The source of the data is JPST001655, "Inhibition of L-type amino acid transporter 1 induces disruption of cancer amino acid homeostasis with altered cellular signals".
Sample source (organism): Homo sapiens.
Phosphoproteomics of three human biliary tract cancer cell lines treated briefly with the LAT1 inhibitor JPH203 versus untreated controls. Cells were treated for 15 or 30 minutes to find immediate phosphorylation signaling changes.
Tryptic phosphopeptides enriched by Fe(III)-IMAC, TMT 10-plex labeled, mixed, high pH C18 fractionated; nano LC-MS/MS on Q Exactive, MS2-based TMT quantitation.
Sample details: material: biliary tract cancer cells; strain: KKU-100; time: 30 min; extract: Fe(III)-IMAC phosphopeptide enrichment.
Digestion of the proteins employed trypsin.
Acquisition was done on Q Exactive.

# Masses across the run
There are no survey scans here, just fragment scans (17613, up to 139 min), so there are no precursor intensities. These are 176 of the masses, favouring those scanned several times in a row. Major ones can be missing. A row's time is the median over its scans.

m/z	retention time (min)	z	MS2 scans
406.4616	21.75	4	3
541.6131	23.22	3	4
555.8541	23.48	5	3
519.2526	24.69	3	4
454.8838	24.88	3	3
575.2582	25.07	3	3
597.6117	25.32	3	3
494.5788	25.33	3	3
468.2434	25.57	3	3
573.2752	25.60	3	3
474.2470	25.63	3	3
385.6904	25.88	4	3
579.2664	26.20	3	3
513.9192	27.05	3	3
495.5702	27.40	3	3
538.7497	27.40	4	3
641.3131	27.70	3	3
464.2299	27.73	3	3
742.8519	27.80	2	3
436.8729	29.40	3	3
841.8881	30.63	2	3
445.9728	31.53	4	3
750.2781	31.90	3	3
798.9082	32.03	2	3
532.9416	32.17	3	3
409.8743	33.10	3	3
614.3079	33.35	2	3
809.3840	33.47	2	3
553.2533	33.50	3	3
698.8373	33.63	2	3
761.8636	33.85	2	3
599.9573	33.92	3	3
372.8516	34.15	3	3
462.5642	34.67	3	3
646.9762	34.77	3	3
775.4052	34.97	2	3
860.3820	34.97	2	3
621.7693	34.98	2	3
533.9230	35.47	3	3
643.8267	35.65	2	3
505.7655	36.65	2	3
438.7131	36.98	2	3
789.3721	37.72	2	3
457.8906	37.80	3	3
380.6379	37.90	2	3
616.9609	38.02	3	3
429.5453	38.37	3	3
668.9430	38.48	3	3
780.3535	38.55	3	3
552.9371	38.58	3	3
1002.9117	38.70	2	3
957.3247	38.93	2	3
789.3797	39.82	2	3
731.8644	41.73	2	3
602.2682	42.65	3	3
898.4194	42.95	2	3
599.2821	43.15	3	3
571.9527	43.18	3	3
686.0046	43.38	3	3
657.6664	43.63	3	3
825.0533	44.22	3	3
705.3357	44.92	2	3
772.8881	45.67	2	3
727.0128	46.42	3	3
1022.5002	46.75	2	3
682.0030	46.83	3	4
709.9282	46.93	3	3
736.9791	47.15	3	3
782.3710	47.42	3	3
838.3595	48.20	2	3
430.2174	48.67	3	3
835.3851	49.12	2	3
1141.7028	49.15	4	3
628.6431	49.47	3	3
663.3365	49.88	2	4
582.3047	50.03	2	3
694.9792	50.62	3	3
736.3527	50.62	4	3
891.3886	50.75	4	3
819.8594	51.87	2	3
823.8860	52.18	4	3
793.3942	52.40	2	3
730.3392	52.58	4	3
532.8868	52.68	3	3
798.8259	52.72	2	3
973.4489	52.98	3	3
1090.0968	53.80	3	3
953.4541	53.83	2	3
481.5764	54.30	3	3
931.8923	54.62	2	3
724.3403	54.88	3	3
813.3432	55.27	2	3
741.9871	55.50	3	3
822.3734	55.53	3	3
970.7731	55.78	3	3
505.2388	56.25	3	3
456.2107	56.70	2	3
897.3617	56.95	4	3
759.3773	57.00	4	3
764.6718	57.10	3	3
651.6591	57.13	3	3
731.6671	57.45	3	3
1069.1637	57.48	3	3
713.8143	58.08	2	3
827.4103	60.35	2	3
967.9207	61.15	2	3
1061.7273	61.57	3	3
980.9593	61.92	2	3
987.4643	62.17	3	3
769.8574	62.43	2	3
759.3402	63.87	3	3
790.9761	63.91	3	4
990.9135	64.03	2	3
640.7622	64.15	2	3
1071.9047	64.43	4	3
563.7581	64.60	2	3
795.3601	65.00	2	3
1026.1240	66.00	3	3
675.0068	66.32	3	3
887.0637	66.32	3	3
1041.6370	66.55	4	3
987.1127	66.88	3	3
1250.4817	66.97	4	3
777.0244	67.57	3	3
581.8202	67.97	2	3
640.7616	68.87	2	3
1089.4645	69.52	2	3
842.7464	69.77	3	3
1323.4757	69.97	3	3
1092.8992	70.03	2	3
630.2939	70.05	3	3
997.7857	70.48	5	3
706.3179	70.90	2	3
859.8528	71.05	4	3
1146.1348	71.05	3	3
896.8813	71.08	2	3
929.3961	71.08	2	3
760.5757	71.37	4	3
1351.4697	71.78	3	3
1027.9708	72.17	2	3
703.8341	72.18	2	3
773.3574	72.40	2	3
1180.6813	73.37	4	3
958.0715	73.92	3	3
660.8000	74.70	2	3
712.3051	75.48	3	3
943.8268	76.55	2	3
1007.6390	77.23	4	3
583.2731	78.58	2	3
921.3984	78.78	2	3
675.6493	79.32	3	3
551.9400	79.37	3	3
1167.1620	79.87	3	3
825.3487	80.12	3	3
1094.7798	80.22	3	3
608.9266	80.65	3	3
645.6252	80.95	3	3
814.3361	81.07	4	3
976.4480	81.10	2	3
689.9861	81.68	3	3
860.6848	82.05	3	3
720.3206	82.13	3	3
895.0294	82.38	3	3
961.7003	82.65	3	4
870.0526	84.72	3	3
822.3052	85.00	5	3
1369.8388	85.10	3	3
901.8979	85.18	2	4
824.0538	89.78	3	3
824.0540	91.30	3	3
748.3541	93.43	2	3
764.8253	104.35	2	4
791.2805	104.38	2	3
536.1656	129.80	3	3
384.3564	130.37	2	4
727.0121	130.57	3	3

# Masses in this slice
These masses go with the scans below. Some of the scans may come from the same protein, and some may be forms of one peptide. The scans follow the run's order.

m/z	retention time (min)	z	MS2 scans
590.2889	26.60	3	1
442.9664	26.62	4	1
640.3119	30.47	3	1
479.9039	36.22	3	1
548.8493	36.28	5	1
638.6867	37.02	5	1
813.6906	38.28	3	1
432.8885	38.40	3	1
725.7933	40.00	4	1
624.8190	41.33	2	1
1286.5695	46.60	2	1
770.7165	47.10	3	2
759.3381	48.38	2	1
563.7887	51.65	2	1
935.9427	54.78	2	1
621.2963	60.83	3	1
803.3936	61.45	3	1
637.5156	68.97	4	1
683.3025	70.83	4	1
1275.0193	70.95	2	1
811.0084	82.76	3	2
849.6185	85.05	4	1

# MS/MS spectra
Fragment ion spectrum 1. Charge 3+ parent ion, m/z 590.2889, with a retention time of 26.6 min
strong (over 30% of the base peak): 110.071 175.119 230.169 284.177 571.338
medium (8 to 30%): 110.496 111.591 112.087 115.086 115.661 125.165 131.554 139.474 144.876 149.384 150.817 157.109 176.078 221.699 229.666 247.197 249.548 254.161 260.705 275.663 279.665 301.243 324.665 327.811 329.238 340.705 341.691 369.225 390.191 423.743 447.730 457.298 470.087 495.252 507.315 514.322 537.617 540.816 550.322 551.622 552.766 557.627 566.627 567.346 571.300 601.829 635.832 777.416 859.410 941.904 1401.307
Putative peptide: [TMT6plex]-VQGGHS[Phospho]PDDHRVR, 99%
From: BCLAF1 and THRAP3 family member 3 (BCLAF3, A2AJT9)
Peak labels: y1 at 175.119; y4 at 567.346; y4²⁺ at 284.177; y5²⁺ at 341.691; y7²⁺ at 447.730; b1 at 329.238; b2 at 457.298; b3 at 514.322; b4 at 571.338; y1-H2O at 157.109; y4-NH3 at 550.322; y4-NH3²⁺ at 275.663; b6-H3PO4 at 777.416; b8-H3PO4²⁺ at 495.252; b9-H3PO4²⁺ at 552.766; a1 at 301.243; precursor-H3PO4³⁺ at 557.627; immonium H at 110.071; immonium R-NH3 at 112.087; whole tag at 230.169

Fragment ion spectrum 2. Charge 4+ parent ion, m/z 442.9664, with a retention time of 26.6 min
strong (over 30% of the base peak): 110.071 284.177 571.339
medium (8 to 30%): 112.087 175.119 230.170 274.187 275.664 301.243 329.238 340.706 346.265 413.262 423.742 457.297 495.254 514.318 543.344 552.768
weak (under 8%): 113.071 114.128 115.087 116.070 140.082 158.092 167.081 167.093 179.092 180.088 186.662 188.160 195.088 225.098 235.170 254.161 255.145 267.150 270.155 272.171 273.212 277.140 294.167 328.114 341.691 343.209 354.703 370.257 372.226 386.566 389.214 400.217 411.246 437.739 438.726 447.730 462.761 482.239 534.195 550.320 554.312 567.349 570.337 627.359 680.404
The same neutral mass as scan 1, in a different charge state and at about the same time. Shared peaks include that scan's b2, b3, b4, y1, y4, y4²⁺, y5²⁺ and y7²⁺.
Putative peptide: [TMT6plex]-VQGGHS[Phospho]PDDHRVR, 99%
From: BCLAF1 and THRAP3 family member 3 (BCLAF3, A2AJT9)
Peak labels: y1 at 175.119; y2 at 274.187; y4 at 567.349; y4²⁺ at 284.177; y5²⁺ at 341.691; y7²⁺ at 447.730; b1 at 329.238; b2 at 457.297; b3 at 514.318; b4 at 571.339; b5²⁺ at 354.703; y1-NH3 at 158.092; y3-NH3 at 413.262; y4-NH3 at 550.320; y4-NH3²⁺ at 275.664; y7-H2O²⁺ at 438.726; y8-H3PO4²⁺ at 482.239; b4-NH3 at 554.312; b6-H3PO4²⁺ at 389.214; b7-H3PO4²⁺ at 437.739; b8-H3PO4²⁺ at 495.254; b9-H3PO4²⁺ at 552.768; a1 at 301.243; a4 at 543.344; internal-GH-CO at 167.093; internal-GH at 195.088; internal-HR at 294.167; internal-PDD at 328.114; immonium H at 110.071; immonium R-NH3 at 112.087; whole tag at 230.170

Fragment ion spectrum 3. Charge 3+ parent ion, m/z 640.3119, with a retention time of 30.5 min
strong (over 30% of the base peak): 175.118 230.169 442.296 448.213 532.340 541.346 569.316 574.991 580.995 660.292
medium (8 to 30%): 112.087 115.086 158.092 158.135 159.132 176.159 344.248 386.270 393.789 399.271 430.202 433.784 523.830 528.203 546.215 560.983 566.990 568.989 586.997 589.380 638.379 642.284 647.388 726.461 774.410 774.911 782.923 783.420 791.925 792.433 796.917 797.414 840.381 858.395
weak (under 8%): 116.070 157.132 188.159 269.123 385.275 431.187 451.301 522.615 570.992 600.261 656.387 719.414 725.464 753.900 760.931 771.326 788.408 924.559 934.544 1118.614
Putative peptide: [TMT6plex]-RAK[TMT6plex]S[Phospho]PT[Phospho]PDGSER, 90%
From: YTH domain-containing protein 1 (YTHDC1, Q96MU7)
Peak labels: y1 at 175.118; y4 at 448.213; y6 at 660.292; b1 at 386.270; y1-NH3 at 158.092; y4-H2O at 430.202; y4-NH3 at 431.187; y5-NH3 at 546.215; y6-H2O at 642.284; y8-H3PO4 at 840.381; b3-NH3²⁺ at 399.271; b4-H3PO4²⁺ at 442.296; immonium R-NH3 at 112.087; whole tag at 230.169

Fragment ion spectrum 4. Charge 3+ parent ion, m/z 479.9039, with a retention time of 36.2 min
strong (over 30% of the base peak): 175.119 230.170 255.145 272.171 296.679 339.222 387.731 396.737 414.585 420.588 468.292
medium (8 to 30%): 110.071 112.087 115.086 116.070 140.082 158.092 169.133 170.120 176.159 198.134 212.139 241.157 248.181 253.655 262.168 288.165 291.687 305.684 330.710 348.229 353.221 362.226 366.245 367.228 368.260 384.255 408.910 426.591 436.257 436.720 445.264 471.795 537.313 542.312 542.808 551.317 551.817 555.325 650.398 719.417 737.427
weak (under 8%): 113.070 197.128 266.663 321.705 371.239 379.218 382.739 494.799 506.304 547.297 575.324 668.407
Putative peptide: [TMT6plex]-HRS[Phospho]LS[Phospho]PVPR, 99%
From: BCLAF1 and THRAP3 family member 3 (BCLAF3, A2AJT9)
Peak labels: y1 at 175.119; y2 at 272.171; y3 at 371.239; y4 at 468.292; b1 at 367.228; b2²⁺ at 262.168; y1-NH3 at 158.092; y2-NH3 at 255.145; y5-H3PO4 at 537.313; y6-H3PO4 at 650.398; b2-NH3 at 506.304; b2-NH3²⁺ at 253.655; b3-H3PO4²⁺ at 296.679; b4-H3PO4²⁺ at 353.221; b5-H3PO4²⁺ at 436.720; immonium H at 110.071; immonium R-NH3 at 112.087; whole tag at 230.170

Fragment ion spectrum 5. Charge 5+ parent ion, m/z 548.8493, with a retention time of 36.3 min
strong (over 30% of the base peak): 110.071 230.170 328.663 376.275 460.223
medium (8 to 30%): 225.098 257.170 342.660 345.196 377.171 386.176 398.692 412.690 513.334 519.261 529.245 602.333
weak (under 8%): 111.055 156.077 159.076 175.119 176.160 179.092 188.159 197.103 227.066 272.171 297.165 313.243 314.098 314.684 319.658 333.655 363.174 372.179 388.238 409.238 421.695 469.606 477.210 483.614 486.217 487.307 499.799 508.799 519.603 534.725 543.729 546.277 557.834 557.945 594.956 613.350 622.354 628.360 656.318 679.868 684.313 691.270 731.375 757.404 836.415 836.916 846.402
Putative peptide: [TMT6plex]-DDSHSAEDS[Phospho]EDEK[TMT6plex]EDHK[TMT6plex], 65%; else [TMT6plex]-DDSHS[Phospho]AEDSEDEK[TMT6plex]EDHK[TMT6plex], 30%
The doubt is over which residue is modified.
From: Nuclear ubiquitous casein and cyclin-dependent kinase substrate 1 (NUCKS1, Q9H1E3)
Peak labels under the best match: y1 at 376.275; y2 at 513.334; y2²⁺ at 257.170; y3 at 628.360; y3²⁺ at 314.684; y4 at 757.404; y5²⁺ at 557.834; y6²⁺ at 622.354; y7²⁺ at 679.868; b1 at 345.196; b2 at 460.223; b4 at 684.313; b4²⁺ at 342.660; b5²⁺ at 386.176; b6²⁺ at 421.695; b7²⁺ at 486.217; b8²⁺ at 543.729; y6-H2O²⁺ at 613.350; y10-H3PO4²⁺ at 836.415; b4-H2O²⁺ at 333.655; b5-H2O²⁺ at 377.171; b6-H2O²⁺ at 412.690; b7-H2O²⁺ at 477.210; b8-H2O²⁺ at 534.725; a3 at 519.261; a4 at 656.318; internal-SA at 159.076; internal-SH-CO at 197.103; internal-SH at 225.098; internal-EK[TMT6plex] at 487.307; internal-DEK[TMT6plex] at 602.333; internal-EDEK[TMT6plex] at 731.375; immonium H at 110.071; whole tag at 230.170; y10-H3PO4²⁺ M+1 at 836.916

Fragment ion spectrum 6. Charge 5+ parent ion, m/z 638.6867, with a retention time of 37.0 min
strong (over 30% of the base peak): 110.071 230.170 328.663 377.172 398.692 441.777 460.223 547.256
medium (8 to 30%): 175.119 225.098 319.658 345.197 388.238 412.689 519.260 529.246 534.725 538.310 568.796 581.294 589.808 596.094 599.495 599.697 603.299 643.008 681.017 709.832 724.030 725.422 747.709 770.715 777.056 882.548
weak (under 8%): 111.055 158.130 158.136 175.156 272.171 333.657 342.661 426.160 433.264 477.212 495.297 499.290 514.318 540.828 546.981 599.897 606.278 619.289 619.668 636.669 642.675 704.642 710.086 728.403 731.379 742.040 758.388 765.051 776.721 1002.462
Putative peptide: [TMT6plex]-DDSHS[Phospho]AEDS[Phospho]EDEK[TMT6plex]EDHK[TMT6plex]NVR, 95%
From: Nuclear ubiquitous casein and cyclin-dependent kinase substrate 1 (NUCKS1, Q9H1E3)
Peak labels: y1 at 175.119; y5 at 882.548; y5²⁺ at 441.777; y6²⁺ at 499.290; y8³⁺ at 495.297; y9³⁺ at 538.310; y11³⁺ at 619.668; b1 at 345.197; b2 at 460.223; b3 at 547.256; b4²⁺ at 342.661; b5²⁺ at 426.160; y5-NH3²⁺ at 433.264; b3-H2O at 529.246; b4-H2O²⁺ at 333.657; b5-H3PO4²⁺ at 377.172; b6-H3PO4²⁺ at 412.689; b7-H3PO4²⁺ at 477.212; b8-H3PO4²⁺ at 534.725; a3 at 519.260; internal-SH at 225.098; internal-EDEK[TMT6plex] at 731.379; immonium H at 110.071; whole tag at 230.170

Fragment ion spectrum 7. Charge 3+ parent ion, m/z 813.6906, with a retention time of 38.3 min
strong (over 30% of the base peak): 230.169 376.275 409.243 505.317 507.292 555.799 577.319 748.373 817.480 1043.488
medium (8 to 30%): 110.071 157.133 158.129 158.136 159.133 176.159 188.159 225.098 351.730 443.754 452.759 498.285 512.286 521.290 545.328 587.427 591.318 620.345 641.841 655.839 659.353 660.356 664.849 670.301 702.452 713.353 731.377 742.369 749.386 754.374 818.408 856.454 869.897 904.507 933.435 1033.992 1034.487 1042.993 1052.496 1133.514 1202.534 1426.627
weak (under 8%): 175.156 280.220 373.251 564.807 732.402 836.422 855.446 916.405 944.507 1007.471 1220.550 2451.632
Putative peptide: [TMT6plex]-K[TMT6plex]DDSHS[Phospho]AEDS[Phospho]EDEK[TMT6plex], 95%
From: Nuclear ubiquitous casein and cyclin-dependent kinase substrate 1 (NUCKS1, Q9H1E3)
Peak labels: y1 at 376.275; y2 at 505.317; y3 at 620.345; y4 at 749.386; b1 at 587.427; b2 at 702.452; b2²⁺ at 351.730; b3 at 817.480; b3²⁺ at 409.243; b4 at 904.507; b4²⁺ at 452.759; b5²⁺ at 521.290; y4-H2O at 731.377; y5-H3PO4 at 818.408; y6-H3PO4 at 933.435; y8-H3PO4 at 1133.514; b4-H2O²⁺ at 443.754; b5-H2O²⁺ at 512.286; b6-H3PO4²⁺ at 555.799; b7-H3PO4²⁺ at 591.318; b8-H3PO4²⁺ at 655.839; b9-H3PO4²⁺ at 713.353; internal-SH at 225.098; immonium H at 110.071; whole tag at 230.169

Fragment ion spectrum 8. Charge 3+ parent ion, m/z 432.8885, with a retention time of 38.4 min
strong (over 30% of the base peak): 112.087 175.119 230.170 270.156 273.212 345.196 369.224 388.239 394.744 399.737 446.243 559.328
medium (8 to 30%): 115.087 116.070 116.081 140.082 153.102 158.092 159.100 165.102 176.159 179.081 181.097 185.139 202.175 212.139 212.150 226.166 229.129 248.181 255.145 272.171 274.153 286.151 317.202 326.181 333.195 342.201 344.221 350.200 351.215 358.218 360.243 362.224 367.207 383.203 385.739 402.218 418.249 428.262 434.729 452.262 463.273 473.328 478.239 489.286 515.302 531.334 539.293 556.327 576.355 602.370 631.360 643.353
Putative peptide: [TMT6plex]-SAPASQAS[Phospho]LR, 65%; else [TMT6plex]-SAPAS[Phospho]QASLR, 30%
The doubt is over which residue is modified.
From: Nuclear mitotic apparatus protein 1 (NUMA1, Q14980)
Peak labels under the best match: y1 at 175.119; b1 at 317.202; b2 at 388.239; b4 at 556.327; y1-NH3 at 158.092; y4-H3PO4 at 428.262; a2 at 360.243; immonium R-NH3 at 112.087; whole tag at 230.170

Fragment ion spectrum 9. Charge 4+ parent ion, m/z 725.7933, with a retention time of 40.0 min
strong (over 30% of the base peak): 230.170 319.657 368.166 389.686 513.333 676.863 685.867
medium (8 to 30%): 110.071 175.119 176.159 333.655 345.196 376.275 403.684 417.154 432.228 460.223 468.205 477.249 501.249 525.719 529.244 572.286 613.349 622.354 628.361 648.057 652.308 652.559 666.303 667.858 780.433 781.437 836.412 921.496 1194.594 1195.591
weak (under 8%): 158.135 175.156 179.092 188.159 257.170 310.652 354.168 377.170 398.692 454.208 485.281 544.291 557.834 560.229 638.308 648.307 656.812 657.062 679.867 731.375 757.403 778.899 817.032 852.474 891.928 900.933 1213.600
Putative peptide: [TMT6plex]-DDS[Phospho]HS[Phospho]AEDS[Phospho]EDEK[TMT6plex]EDHK[TMT6plex], 99%
From: Nuclear ubiquitous casein and cyclin-dependent kinase substrate 1 (NUCKS1, Q9H1E3)
Peak labels: y1 at 376.275; y2 at 513.333; y2²⁺ at 257.170; y3 at 628.361; y4 at 757.403; y5²⁺ at 557.834; y6²⁺ at 622.354; y7²⁺ at 679.867; b1 at 345.196; b2 at 460.223; y6-H2O²⁺ at 613.349; y9-H3PO4²⁺ at 778.899; y10-H3PO4²⁺ at 836.412; y11-H3PO4²⁺ at 900.933; b3-H3PO4 at 529.244; b4-H3PO4 at 666.303; b4-H3PO4²⁺ at 333.655; b5-H3PO4²⁺ at 417.154; a2 at 432.228; internal-EDEK[TMT6plex] at 731.375; immonium H at 110.071; whole tag at 230.170

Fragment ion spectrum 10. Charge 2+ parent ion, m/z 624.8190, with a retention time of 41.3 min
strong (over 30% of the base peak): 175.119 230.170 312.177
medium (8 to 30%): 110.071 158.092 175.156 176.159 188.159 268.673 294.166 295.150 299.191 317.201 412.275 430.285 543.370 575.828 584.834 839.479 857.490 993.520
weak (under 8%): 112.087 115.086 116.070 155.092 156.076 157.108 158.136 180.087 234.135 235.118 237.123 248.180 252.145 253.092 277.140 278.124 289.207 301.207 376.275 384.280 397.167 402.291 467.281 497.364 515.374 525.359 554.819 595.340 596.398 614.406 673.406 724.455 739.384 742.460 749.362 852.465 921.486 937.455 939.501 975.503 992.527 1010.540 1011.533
Putative peptide: [TMT6plex]-S[Phospho]LIAQDHR, 99%
From: Rho guanine nucleotide exchange factor 10 (ARHGEF10, O15013)
Peak labels: y1 at 175.119; y2 at 312.177; y6 at 739.384; y7 at 852.465; b1 at 397.167; b6 at 937.455; y1-H2O at 157.108; y1-NH3 at 158.092; y2-H2O at 294.166; y2-NH3 at 295.150; b2-H3PO4 at 412.275; b3-H3PO4 at 525.359; b4-H3PO4 at 596.398; b5-H3PO4 at 724.455; b6-H3PO4 at 839.479; a3 at 595.340; precursor-H3PO4²⁺ at 575.828; internal-DH at 253.092; immonium H at 110.071; immonium R-NH3 at 112.087; whole tag at 230.170

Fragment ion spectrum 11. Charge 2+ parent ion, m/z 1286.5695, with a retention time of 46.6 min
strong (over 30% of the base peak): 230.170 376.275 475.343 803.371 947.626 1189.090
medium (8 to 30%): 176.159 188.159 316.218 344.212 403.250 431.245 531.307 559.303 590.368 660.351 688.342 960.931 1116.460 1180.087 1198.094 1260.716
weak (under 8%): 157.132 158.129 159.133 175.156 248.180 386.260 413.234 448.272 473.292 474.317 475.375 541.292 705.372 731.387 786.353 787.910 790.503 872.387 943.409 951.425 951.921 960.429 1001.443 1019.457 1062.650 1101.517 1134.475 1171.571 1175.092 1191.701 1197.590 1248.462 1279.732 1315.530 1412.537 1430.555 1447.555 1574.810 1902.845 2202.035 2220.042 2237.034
Putative peptide: [TMT6plex]-NSQEDS[Phospho]EDS[Phospho]EDK[TMT6plex]DVK[TMT6plex], 99%
From: Nuclear ubiquitous casein and cyclin-dependent kinase substrate 1 (NUCKS1, Q9H1E3)
Peak labels: y1 at 376.275; y2 at 475.343; y3 at 590.368; y4 at 947.626; y5 at 1062.650; y6 at 1191.701; b1 at 344.212; b2 at 431.245; b3 at 559.303; b4 at 688.342; b5 at 803.371; y7-H3PO4 at 1260.716; b2-H2O at 413.234; b3-H2O at 541.292; b6-H3PO4 at 872.387; b7-H3PO4 at 1001.443; b8-H3PO4 at 1116.460; a1 at 316.218; a2 at 403.250; a3 at 531.307; a4 at 660.351; internal-DK[TMT6plex] at 473.292; whole tag at 230.170

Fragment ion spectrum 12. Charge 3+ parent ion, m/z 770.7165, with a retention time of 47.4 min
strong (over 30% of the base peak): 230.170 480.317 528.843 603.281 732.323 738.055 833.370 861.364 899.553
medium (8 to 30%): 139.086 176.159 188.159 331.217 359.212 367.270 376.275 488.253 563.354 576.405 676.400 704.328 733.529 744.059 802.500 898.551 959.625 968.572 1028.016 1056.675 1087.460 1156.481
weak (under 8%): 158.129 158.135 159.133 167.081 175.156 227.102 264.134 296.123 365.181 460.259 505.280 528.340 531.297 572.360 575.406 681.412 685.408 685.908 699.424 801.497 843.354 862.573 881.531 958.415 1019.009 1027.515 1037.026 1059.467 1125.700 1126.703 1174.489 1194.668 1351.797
Putative peptide: [TMT6plex]-EEDEEPES[Phospho]PPEK[TMT6plex]K[TMT6plex], 99%
From: Nuclear ubiquitous casein and cyclin-dependent kinase substrate 1 (NUCKS1, Q9H1E3)
Peak labels: y1 at 376.275; y2 at 733.529; y2²⁺ at 367.270; y3 at 862.573; y4 at 959.625; y4²⁺ at 480.317; y5 at 1056.675; y5²⁺ at 528.843; b1 at 359.212; b2 at 488.253; b3 at 603.281; b4 at 732.323; b5 at 861.364; b6 at 958.415; b7 at 1087.460; y6-H3PO4 at 1125.700; y6-H3PO4²⁺ at 563.354; y8-H3PO4 at 1351.797; y8-H3PO4²⁺ at 676.400; b5-H2O at 843.354; b8-H3PO4 at 1156.481; a1 at 331.217; a2 at 460.259; a4 at 704.328; a5 at 833.370; a7 at 1059.467; precursor-H3PO4³⁺ at 738.055; internal-EP at 227.102; internal-PPEK[TMT6plex] at 681.412; whole tag at 230.170; y6-H3PO4 M+1 at 1126.703

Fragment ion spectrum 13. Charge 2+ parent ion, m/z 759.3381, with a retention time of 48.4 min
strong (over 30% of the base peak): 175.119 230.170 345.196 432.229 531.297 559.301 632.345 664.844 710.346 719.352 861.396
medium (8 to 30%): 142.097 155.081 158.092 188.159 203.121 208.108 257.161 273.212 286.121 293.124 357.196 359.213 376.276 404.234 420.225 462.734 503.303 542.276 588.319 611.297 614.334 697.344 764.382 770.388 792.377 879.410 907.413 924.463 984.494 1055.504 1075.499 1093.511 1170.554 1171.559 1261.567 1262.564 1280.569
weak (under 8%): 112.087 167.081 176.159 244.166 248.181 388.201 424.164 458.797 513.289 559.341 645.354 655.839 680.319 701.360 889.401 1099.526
Putative peptide: [TMT6plex]-DSVTC[Carbamidomethyl]S[Phospho]PGMVR, 99%
From: DnaJ homolog subfamily C member 1 (DNAJC1, Q96KC8)
Peak labels: y1 at 175.119; y5 at 559.301; b1 at 345.196; b2 at 432.229; b3 at 531.297; b4 at 632.345; b5 at 792.377; y1-NH3 at 158.092; y2-NH3 at 257.161; y3-NH3 at 388.201; y5-NH3 at 542.276; y8-H3PO4 at 889.401; y10-H3PO4 at 1075.499; b3-H2O at 513.289; b4-H2O at 614.334; b6-H3PO4 at 861.396; a2 at 404.234; a3 at 503.303; a5 at 764.382; precursor-H3PO4²⁺ at 710.346; internal-PG at 155.081; internal-PGM at 286.121; immonium R-NH3 at 112.087; whole tag at 230.170

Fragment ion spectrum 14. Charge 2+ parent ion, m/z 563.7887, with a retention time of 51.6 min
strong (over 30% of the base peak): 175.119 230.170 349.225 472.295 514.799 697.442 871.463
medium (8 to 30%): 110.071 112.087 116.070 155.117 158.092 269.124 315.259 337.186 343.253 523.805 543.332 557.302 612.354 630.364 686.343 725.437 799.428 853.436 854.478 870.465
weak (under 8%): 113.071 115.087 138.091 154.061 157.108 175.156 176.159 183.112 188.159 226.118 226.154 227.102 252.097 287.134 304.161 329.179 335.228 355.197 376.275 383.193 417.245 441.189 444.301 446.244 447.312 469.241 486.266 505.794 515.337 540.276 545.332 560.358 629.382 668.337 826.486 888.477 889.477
Putative peptide: [TMT6plex]-LEAS[Phospho]IER, 50%; else [TMT6plex]-IEAS[Phospho]LER, 50%
Leucine and isoleucine cannot be told apart here.
From: Guanine nucleotide-binding protein G(I)/G(S)/G(O) subunit gamma-12 (GNG12, Q9UBI6) (or a close relative)
Peak labels under the best match: y1 at 175.119; y2 at 304.161; y3 at 417.245; b1 at 343.253; b2 at 472.295; b3 at 543.332; y1-H2O at 157.108; y1-NH3 at 158.092; y2-NH3 at 287.134; y4-H3PO4 at 486.266; y5-H3PO4 at 557.302; y6-H3PO4 at 686.343; b4-H3PO4 at 612.354; b5-H3PO4 at 725.437; b6-H3PO4 at 854.478; a1 at 315.259; a2 at 444.301; a3 at 515.337; precursor-H3PO4²⁺ at 514.799; immonium R-NH3 at 112.087; whole tag at 230.170

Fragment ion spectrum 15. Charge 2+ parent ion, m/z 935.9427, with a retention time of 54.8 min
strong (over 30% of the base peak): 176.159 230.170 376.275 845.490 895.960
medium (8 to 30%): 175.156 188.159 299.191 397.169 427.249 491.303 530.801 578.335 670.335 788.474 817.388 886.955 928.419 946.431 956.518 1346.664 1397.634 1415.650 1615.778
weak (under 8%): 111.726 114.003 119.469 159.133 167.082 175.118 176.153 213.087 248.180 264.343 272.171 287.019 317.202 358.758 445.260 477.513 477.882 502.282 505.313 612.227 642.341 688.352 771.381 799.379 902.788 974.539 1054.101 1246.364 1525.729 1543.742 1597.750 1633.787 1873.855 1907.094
Putative peptide: [TMT6plex]-S[Phospho]QGGEEEGPLSDK[TMT6plex], 99%
From: Repressor of RNA polymerase III transcription MAF1 homolog (MAF1, Q9H063)
Peak labels: y1 at 376.275; y2 at 491.303; y3 at 578.335; y5 at 788.474; y6 at 845.490; y7 at 974.539; y11 at 1346.664; b1 at 397.169; y7-H2O at 956.518; b2-H3PO4 at 427.249; b5-H3PO4 at 670.335; b6-H3PO4 at 799.379; b7-H3PO4 at 928.419; b12-H3PO4 at 1397.634; precursor-H3PO4²⁺ at 886.955; whole tag at 230.170

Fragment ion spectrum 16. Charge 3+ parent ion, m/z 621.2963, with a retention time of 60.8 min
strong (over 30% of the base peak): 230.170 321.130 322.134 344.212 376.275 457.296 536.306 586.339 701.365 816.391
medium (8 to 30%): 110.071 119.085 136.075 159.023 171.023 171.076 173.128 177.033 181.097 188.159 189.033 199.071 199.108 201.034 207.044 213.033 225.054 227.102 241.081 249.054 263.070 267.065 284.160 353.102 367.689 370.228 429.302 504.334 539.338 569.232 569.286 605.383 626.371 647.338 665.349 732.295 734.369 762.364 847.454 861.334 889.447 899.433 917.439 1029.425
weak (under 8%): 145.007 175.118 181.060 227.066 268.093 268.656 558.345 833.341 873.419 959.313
Putative peptide: [TMT6plex]-NLEDDTLS[Phospho]EC[Carbamidomethyl]K[TMT6plex], 99%
From: Zinc finger protein 638 (ZNF638, Q14966)
Peak labels: y1 at 376.275; y2 at 536.306; y2²⁺ at 268.656; y3 at 665.349; b1 at 344.212; b2 at 457.296; b3 at 586.339; b4 at 701.365; b5 at 816.391; b6 at 917.439; y3-H2O at 647.338; y4-H3PO4 at 734.369; y4-H3PO4²⁺ at 367.689; y5-H3PO4 at 847.454; b6-H2O at 899.433; a2 at 429.302; a3 at 558.345; a6 at 889.447; whole tag at 230.170

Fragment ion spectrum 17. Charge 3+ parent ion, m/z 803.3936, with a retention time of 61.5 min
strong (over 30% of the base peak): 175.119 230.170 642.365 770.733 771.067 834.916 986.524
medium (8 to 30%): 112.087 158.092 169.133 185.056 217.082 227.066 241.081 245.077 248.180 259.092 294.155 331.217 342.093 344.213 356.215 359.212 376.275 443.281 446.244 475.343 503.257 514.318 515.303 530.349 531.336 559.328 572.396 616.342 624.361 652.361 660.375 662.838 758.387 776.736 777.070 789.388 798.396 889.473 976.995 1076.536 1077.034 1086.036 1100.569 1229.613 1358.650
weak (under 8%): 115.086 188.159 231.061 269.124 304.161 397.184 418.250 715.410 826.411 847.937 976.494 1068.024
Putative peptide: [TMT6plex]-ESLT[Phospho]PGREENPSSVLAQER, 99%
From: Glucocorticoid receptor (NR3C1, P04150)
Peak labels: y1 at 175.119; y2 at 304.161; y4 at 503.257; y5 at 616.342; y6 at 715.410; y8 at 889.473; y9 at 986.524; y10 at 1100.569; y11 at 1229.613; y12 at 1358.650; y15²⁺ at 834.916; b1 at 359.212; b2 at 446.244; b3 at 559.328; y1-NH3 at 158.092; y15-NH3²⁺ at 826.411; y18-H3PO4²⁺ at 976.494; b4-H3PO4 at 642.365; b10-H3PO4²⁺ at 662.838; b13-H3PO4²⁺ at 798.396; b14-H3PO4²⁺ at 847.937; a1 at 331.217; a2 at 418.250; a3 at 531.336; precursor-H3PO4³⁺ at 770.733; internal-EE-H2O at 241.081; internal-EE at 259.092; immonium R-NH3 at 112.087; whole tag at 230.170; precursor-H3PO4³⁺ M+1 at 771.067; y18-H3PO4²⁺ M+1 at 976.995

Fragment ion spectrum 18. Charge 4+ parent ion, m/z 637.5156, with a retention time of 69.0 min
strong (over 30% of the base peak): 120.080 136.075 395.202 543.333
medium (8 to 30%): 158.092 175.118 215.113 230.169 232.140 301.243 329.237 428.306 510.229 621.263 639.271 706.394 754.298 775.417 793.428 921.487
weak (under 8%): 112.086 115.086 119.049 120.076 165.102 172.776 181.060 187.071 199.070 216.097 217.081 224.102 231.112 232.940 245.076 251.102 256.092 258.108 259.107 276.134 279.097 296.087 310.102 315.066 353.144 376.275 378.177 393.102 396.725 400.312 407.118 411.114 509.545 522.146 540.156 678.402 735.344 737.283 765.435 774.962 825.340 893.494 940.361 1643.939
Putative peptide: [TMT6plex]-VVDYSQFQES[Phospho]DDADEDYGR, 99%
From: Nuclear ubiquitous casein and cyclin-dependent kinase substrate 1 (NUCKS1, Q9H1E3)
Peak labels: y1 at 175.118; y2 at 232.140; y3 at 395.202; y4 at 510.229; y5 at 639.271; y6 at 754.298; y7 at 825.340; y8 at 940.361; b1 at 329.237; b2 at 428.306; b3 at 543.333; b4 at 706.394; b5 at 793.428; b6 at 921.487; y1-NH3 at 158.092; y2-NH3 at 215.113; y3-NH3 at 378.177; y5-H2O at 621.263; b5-H2O at 775.417; a1 at 301.243; a2 at 400.312; a4 at 678.402; a5 at 765.435; a6 at 893.494; internal-DA at 187.071; internal-SQ at 216.097; internal-DE-CO at 217.081; internal-DE at 245.076; internal-YS at 251.102; internal-QE at 258.108; internal-QF at 276.134; internal-DY at 279.097; immonium R-NH3 at 112.086; immonium F at 120.080; immonium Y at 136.075; whole tag at 230.169

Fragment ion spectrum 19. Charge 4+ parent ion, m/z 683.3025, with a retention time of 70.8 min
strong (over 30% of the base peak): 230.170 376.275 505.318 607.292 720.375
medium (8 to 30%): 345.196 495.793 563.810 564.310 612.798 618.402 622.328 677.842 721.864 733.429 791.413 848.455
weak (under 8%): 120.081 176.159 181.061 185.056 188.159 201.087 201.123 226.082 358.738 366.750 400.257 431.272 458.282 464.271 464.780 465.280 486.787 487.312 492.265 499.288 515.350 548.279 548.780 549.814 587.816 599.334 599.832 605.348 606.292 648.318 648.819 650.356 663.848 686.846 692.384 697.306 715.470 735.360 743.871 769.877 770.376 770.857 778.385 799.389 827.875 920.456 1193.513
Putative peptide: [TMT6plex]-DFDIAEQNES[Phospho]S[Phospho]DEESLRK[TMT6plex], 99%
From: DnaJ homolog subfamily C member 1 (DNAJC1, Q96KC8)
Peak labels: y1 at 376.275; y4²⁺ at 366.750; y5²⁺ at 431.272; y6²⁺ at 495.793; y17²⁺ at 1193.513; b1 at 345.196; b2 at 492.265; b3 at 607.292; b4 at 720.375; b5 at 791.413; b6 at 920.456; y2-NH3 at 515.350; y4-NH3 at 715.470; y6-H2O²⁺ at 486.787; y8-H3PO4²⁺ at 587.816; a2 at 464.271; a4 at 692.384; internal-AE at 201.087; internal-SL at 201.123; immonium F at 120.081; whole tag at 230.170

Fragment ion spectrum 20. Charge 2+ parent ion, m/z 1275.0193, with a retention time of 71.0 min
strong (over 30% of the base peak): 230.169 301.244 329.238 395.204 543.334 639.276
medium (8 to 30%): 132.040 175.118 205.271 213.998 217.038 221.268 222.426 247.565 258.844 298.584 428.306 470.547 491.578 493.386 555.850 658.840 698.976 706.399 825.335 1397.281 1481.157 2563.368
Putative peptide: [TMT6plex]-VVDYS[Phospho]QFQESDDADEDYGR picked at isotope +2, 40%; else [TMT6plex]-VVDYSQFQES[Phospho]DDADEDYGR picked at isotope +2, 30%; else [TMT6plex]-VVDYS[Phospho]QFQ[Deamidated]ESDDADEDYGR picked at isotope +1, 10%; else [TMT6plex]-VVDYS[Phospho]Q[Deamidated]FQESDDADEDYGR picked at isotope +1, 10%
From: Nuclear ubiquitous casein and cyclin-dependent kinase substrate 1 (NUCKS1, Q9H1E3)
Peak labels under the best match: y1 at 175.118; y3 at 395.204; y5 at 639.276; y7 at 825.335; b1 at 329.238; b2 at 428.306; b3 at 543.334; b4 at 706.399; a1 at 301.244; whole tag at 230.169

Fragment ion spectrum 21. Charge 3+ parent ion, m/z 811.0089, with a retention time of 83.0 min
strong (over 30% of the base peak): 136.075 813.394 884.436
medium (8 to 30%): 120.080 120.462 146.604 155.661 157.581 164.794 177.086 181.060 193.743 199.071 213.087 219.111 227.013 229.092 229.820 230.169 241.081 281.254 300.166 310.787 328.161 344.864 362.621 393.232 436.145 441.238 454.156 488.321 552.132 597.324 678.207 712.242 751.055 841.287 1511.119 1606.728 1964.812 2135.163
Putative peptide: [TMT6plex]-YFGTDAVPDGS[Phospho]DEEEVAYTG, 60%; else [TMT6plex]-YFGTDAVPDGSDEEEVAY[Phospho]TG, 30%
The doubt is over which residue is modified.
From: Uridine-cytidine kinase-like 1 (UCKL1, Q9NWZ5)
Peak labels under the best match: y2 at 177.086; b1 at 393.232; b3 at 597.324; b5 at 813.394; b6 at 884.436; internal-PDGS[Phospho]D at 552.132; immonium F at 120.080; immonium Y at 136.075; whole tag at 230.169

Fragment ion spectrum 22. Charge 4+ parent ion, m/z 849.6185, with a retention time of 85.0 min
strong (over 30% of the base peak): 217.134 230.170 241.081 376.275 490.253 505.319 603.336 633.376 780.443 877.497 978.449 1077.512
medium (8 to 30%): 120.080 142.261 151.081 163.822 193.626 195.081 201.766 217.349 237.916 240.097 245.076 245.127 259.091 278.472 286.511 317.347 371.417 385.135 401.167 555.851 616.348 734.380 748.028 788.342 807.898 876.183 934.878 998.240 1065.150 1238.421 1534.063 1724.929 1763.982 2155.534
Putative peptide: [TMT6plex]-EMLMEDVGS[Phospho]EEEQEEEDEAPFQEK[TMT6plex], 90%
From: Nuclear ubiquitous casein and cyclin-dependent kinase substrate 1 (NUCKS1, Q9H1E3)
Peak labels: y1 at 376.275; y2 at 505.319; y3 at 633.376; y4 at 780.443; y5 at 877.497; b2 at 490.253; b3 at 603.336; b4 at 734.380; b6 at 978.449; b7 at 1077.512; y3-NH3 at 616.348; internal-PF-CO at 217.134; internal-EE-H2O at 241.081; internal-ED at 245.076; internal-PF at 245.127; internal-EE at 259.091; internal-EDVG at 401.167; immonium F at 120.080; whole tag at 230.170

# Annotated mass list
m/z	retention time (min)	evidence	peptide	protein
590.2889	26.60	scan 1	[TMT6plex]-VQGGHS[Phospho]PDDHRVR	BCLAF3
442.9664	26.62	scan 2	[TMT6plex]-VQGGHS[Phospho]PDDHRVR	BCLAF3
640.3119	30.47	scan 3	[TMT6plex]-RAK[TMT6plex]S[Phospho]PT[Phospho]PDGSER	YTHDC1
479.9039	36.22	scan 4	[TMT6plex]-HRS[Phospho]LS[Phospho]PVPR	BCLAF3
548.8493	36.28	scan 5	[TMT6plex]-DDSHSAEDS[Phospho]EDEK[TMT6plex]EDHK[TMT6plex] (site uncertain)	NUCKS1
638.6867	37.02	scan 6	[TMT6plex]-DDSHS[Phospho]AEDS[Phospho]EDEK[TMT6plex]EDHK[TMT6plex]NVR	NUCKS1
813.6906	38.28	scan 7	[TMT6plex]-K[TMT6plex]DDSHS[Phospho]AEDS[Phospho]EDEK[TMT6plex]	NUCKS1
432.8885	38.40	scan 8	[TMT6plex]-SAPASQAS[Phospho]LR (site uncertain)	NUMA1
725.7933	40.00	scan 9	[TMT6plex]-DDS[Phospho]HS[Phospho]AEDS[Phospho]EDEK[TMT6plex]EDHK[TMT6plex]	NUCKS1
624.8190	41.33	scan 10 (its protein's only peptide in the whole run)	[TMT6plex]-S[Phospho]LIAQDHR	ARHGEF10 (rests on one peptide)
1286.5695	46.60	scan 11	[TMT6plex]-NSQEDS[Phospho]EDS[Phospho]EDK[TMT6plex]DVK[TMT6plex]	NUCKS1
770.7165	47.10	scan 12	[TMT6plex]-EEDEEPES[Phospho]PPEK[TMT6plex]K[TMT6plex]	NUCKS1
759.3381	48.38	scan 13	[TMT6plex]-DSVTC[Carbamidomethyl]S[Phospho]PGMVR	DNAJC1
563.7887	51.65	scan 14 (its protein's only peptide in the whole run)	[TMT6plex]-LEAS[Phospho]IER (I or L uncertain)	GNG12 (or a close relative) (rests on one peptide)
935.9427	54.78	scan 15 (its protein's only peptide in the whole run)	[TMT6plex]-S[Phospho]QGGEEEGPLSDK[TMT6plex]	MAF1 (rests on one peptide)
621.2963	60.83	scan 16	[TMT6plex]-NLEDDTLS[Phospho]EC[Carbamidomethyl]K[TMT6plex]	ZNF638
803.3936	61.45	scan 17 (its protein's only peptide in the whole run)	[TMT6plex]-ESLT[Phospho]PGREENPSSVLAQER	NR3C1 (rests on one peptide)
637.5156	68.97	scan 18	[TMT6plex]-VVDYSQFQES[Phospho]DDADEDYGR	NUCKS1
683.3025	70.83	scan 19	[TMT6plex]-DFDIAEQNES[Phospho]S[Phospho]DEESLRK[TMT6plex]	DNAJC1
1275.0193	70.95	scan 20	[TMT6plex]-VVDYS[Phospho]QFQESDDADEDYGR picked at isotope +2 (modification uncertain)	NUCKS1
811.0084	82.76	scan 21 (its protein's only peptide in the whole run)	[TMT6plex]-YFGTDAVPDGS[Phospho]DEEEVAYTG (site uncertain)	UCKL1 (rests on one peptide)
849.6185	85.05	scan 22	[TMT6plex]-EMLMEDVGS[Phospho]EEEQEEEDEAPFQEK[TMT6plex]	NUCKS1

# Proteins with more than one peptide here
- Scans 1, 2 and 4: 2 peptides of BCLAF1 and THRAP3 family member 3 (BCLAF3, A2AJT9). These scans cover residues 13-21 and 134-146 of its 711 residues.
- Scans 5, 6, 7, 9, 11, 12, 18, 20 and 22: 7 peptides of Nuclear ubiquitous casein and cyclin-dependent kinase substrate 1 (NUCKS1, Q9H1E3). These scans cover residues 10-28, 53-67, 70-90, 105-128 and 207-219 of its 243 residues.
- Scans 13 and 19: 2 peptides of DnaJ homolog subfamily C member 1 (DNAJC1, Q96KC8). These scans cover residues 376-386 and 470-487 of its 554 residues.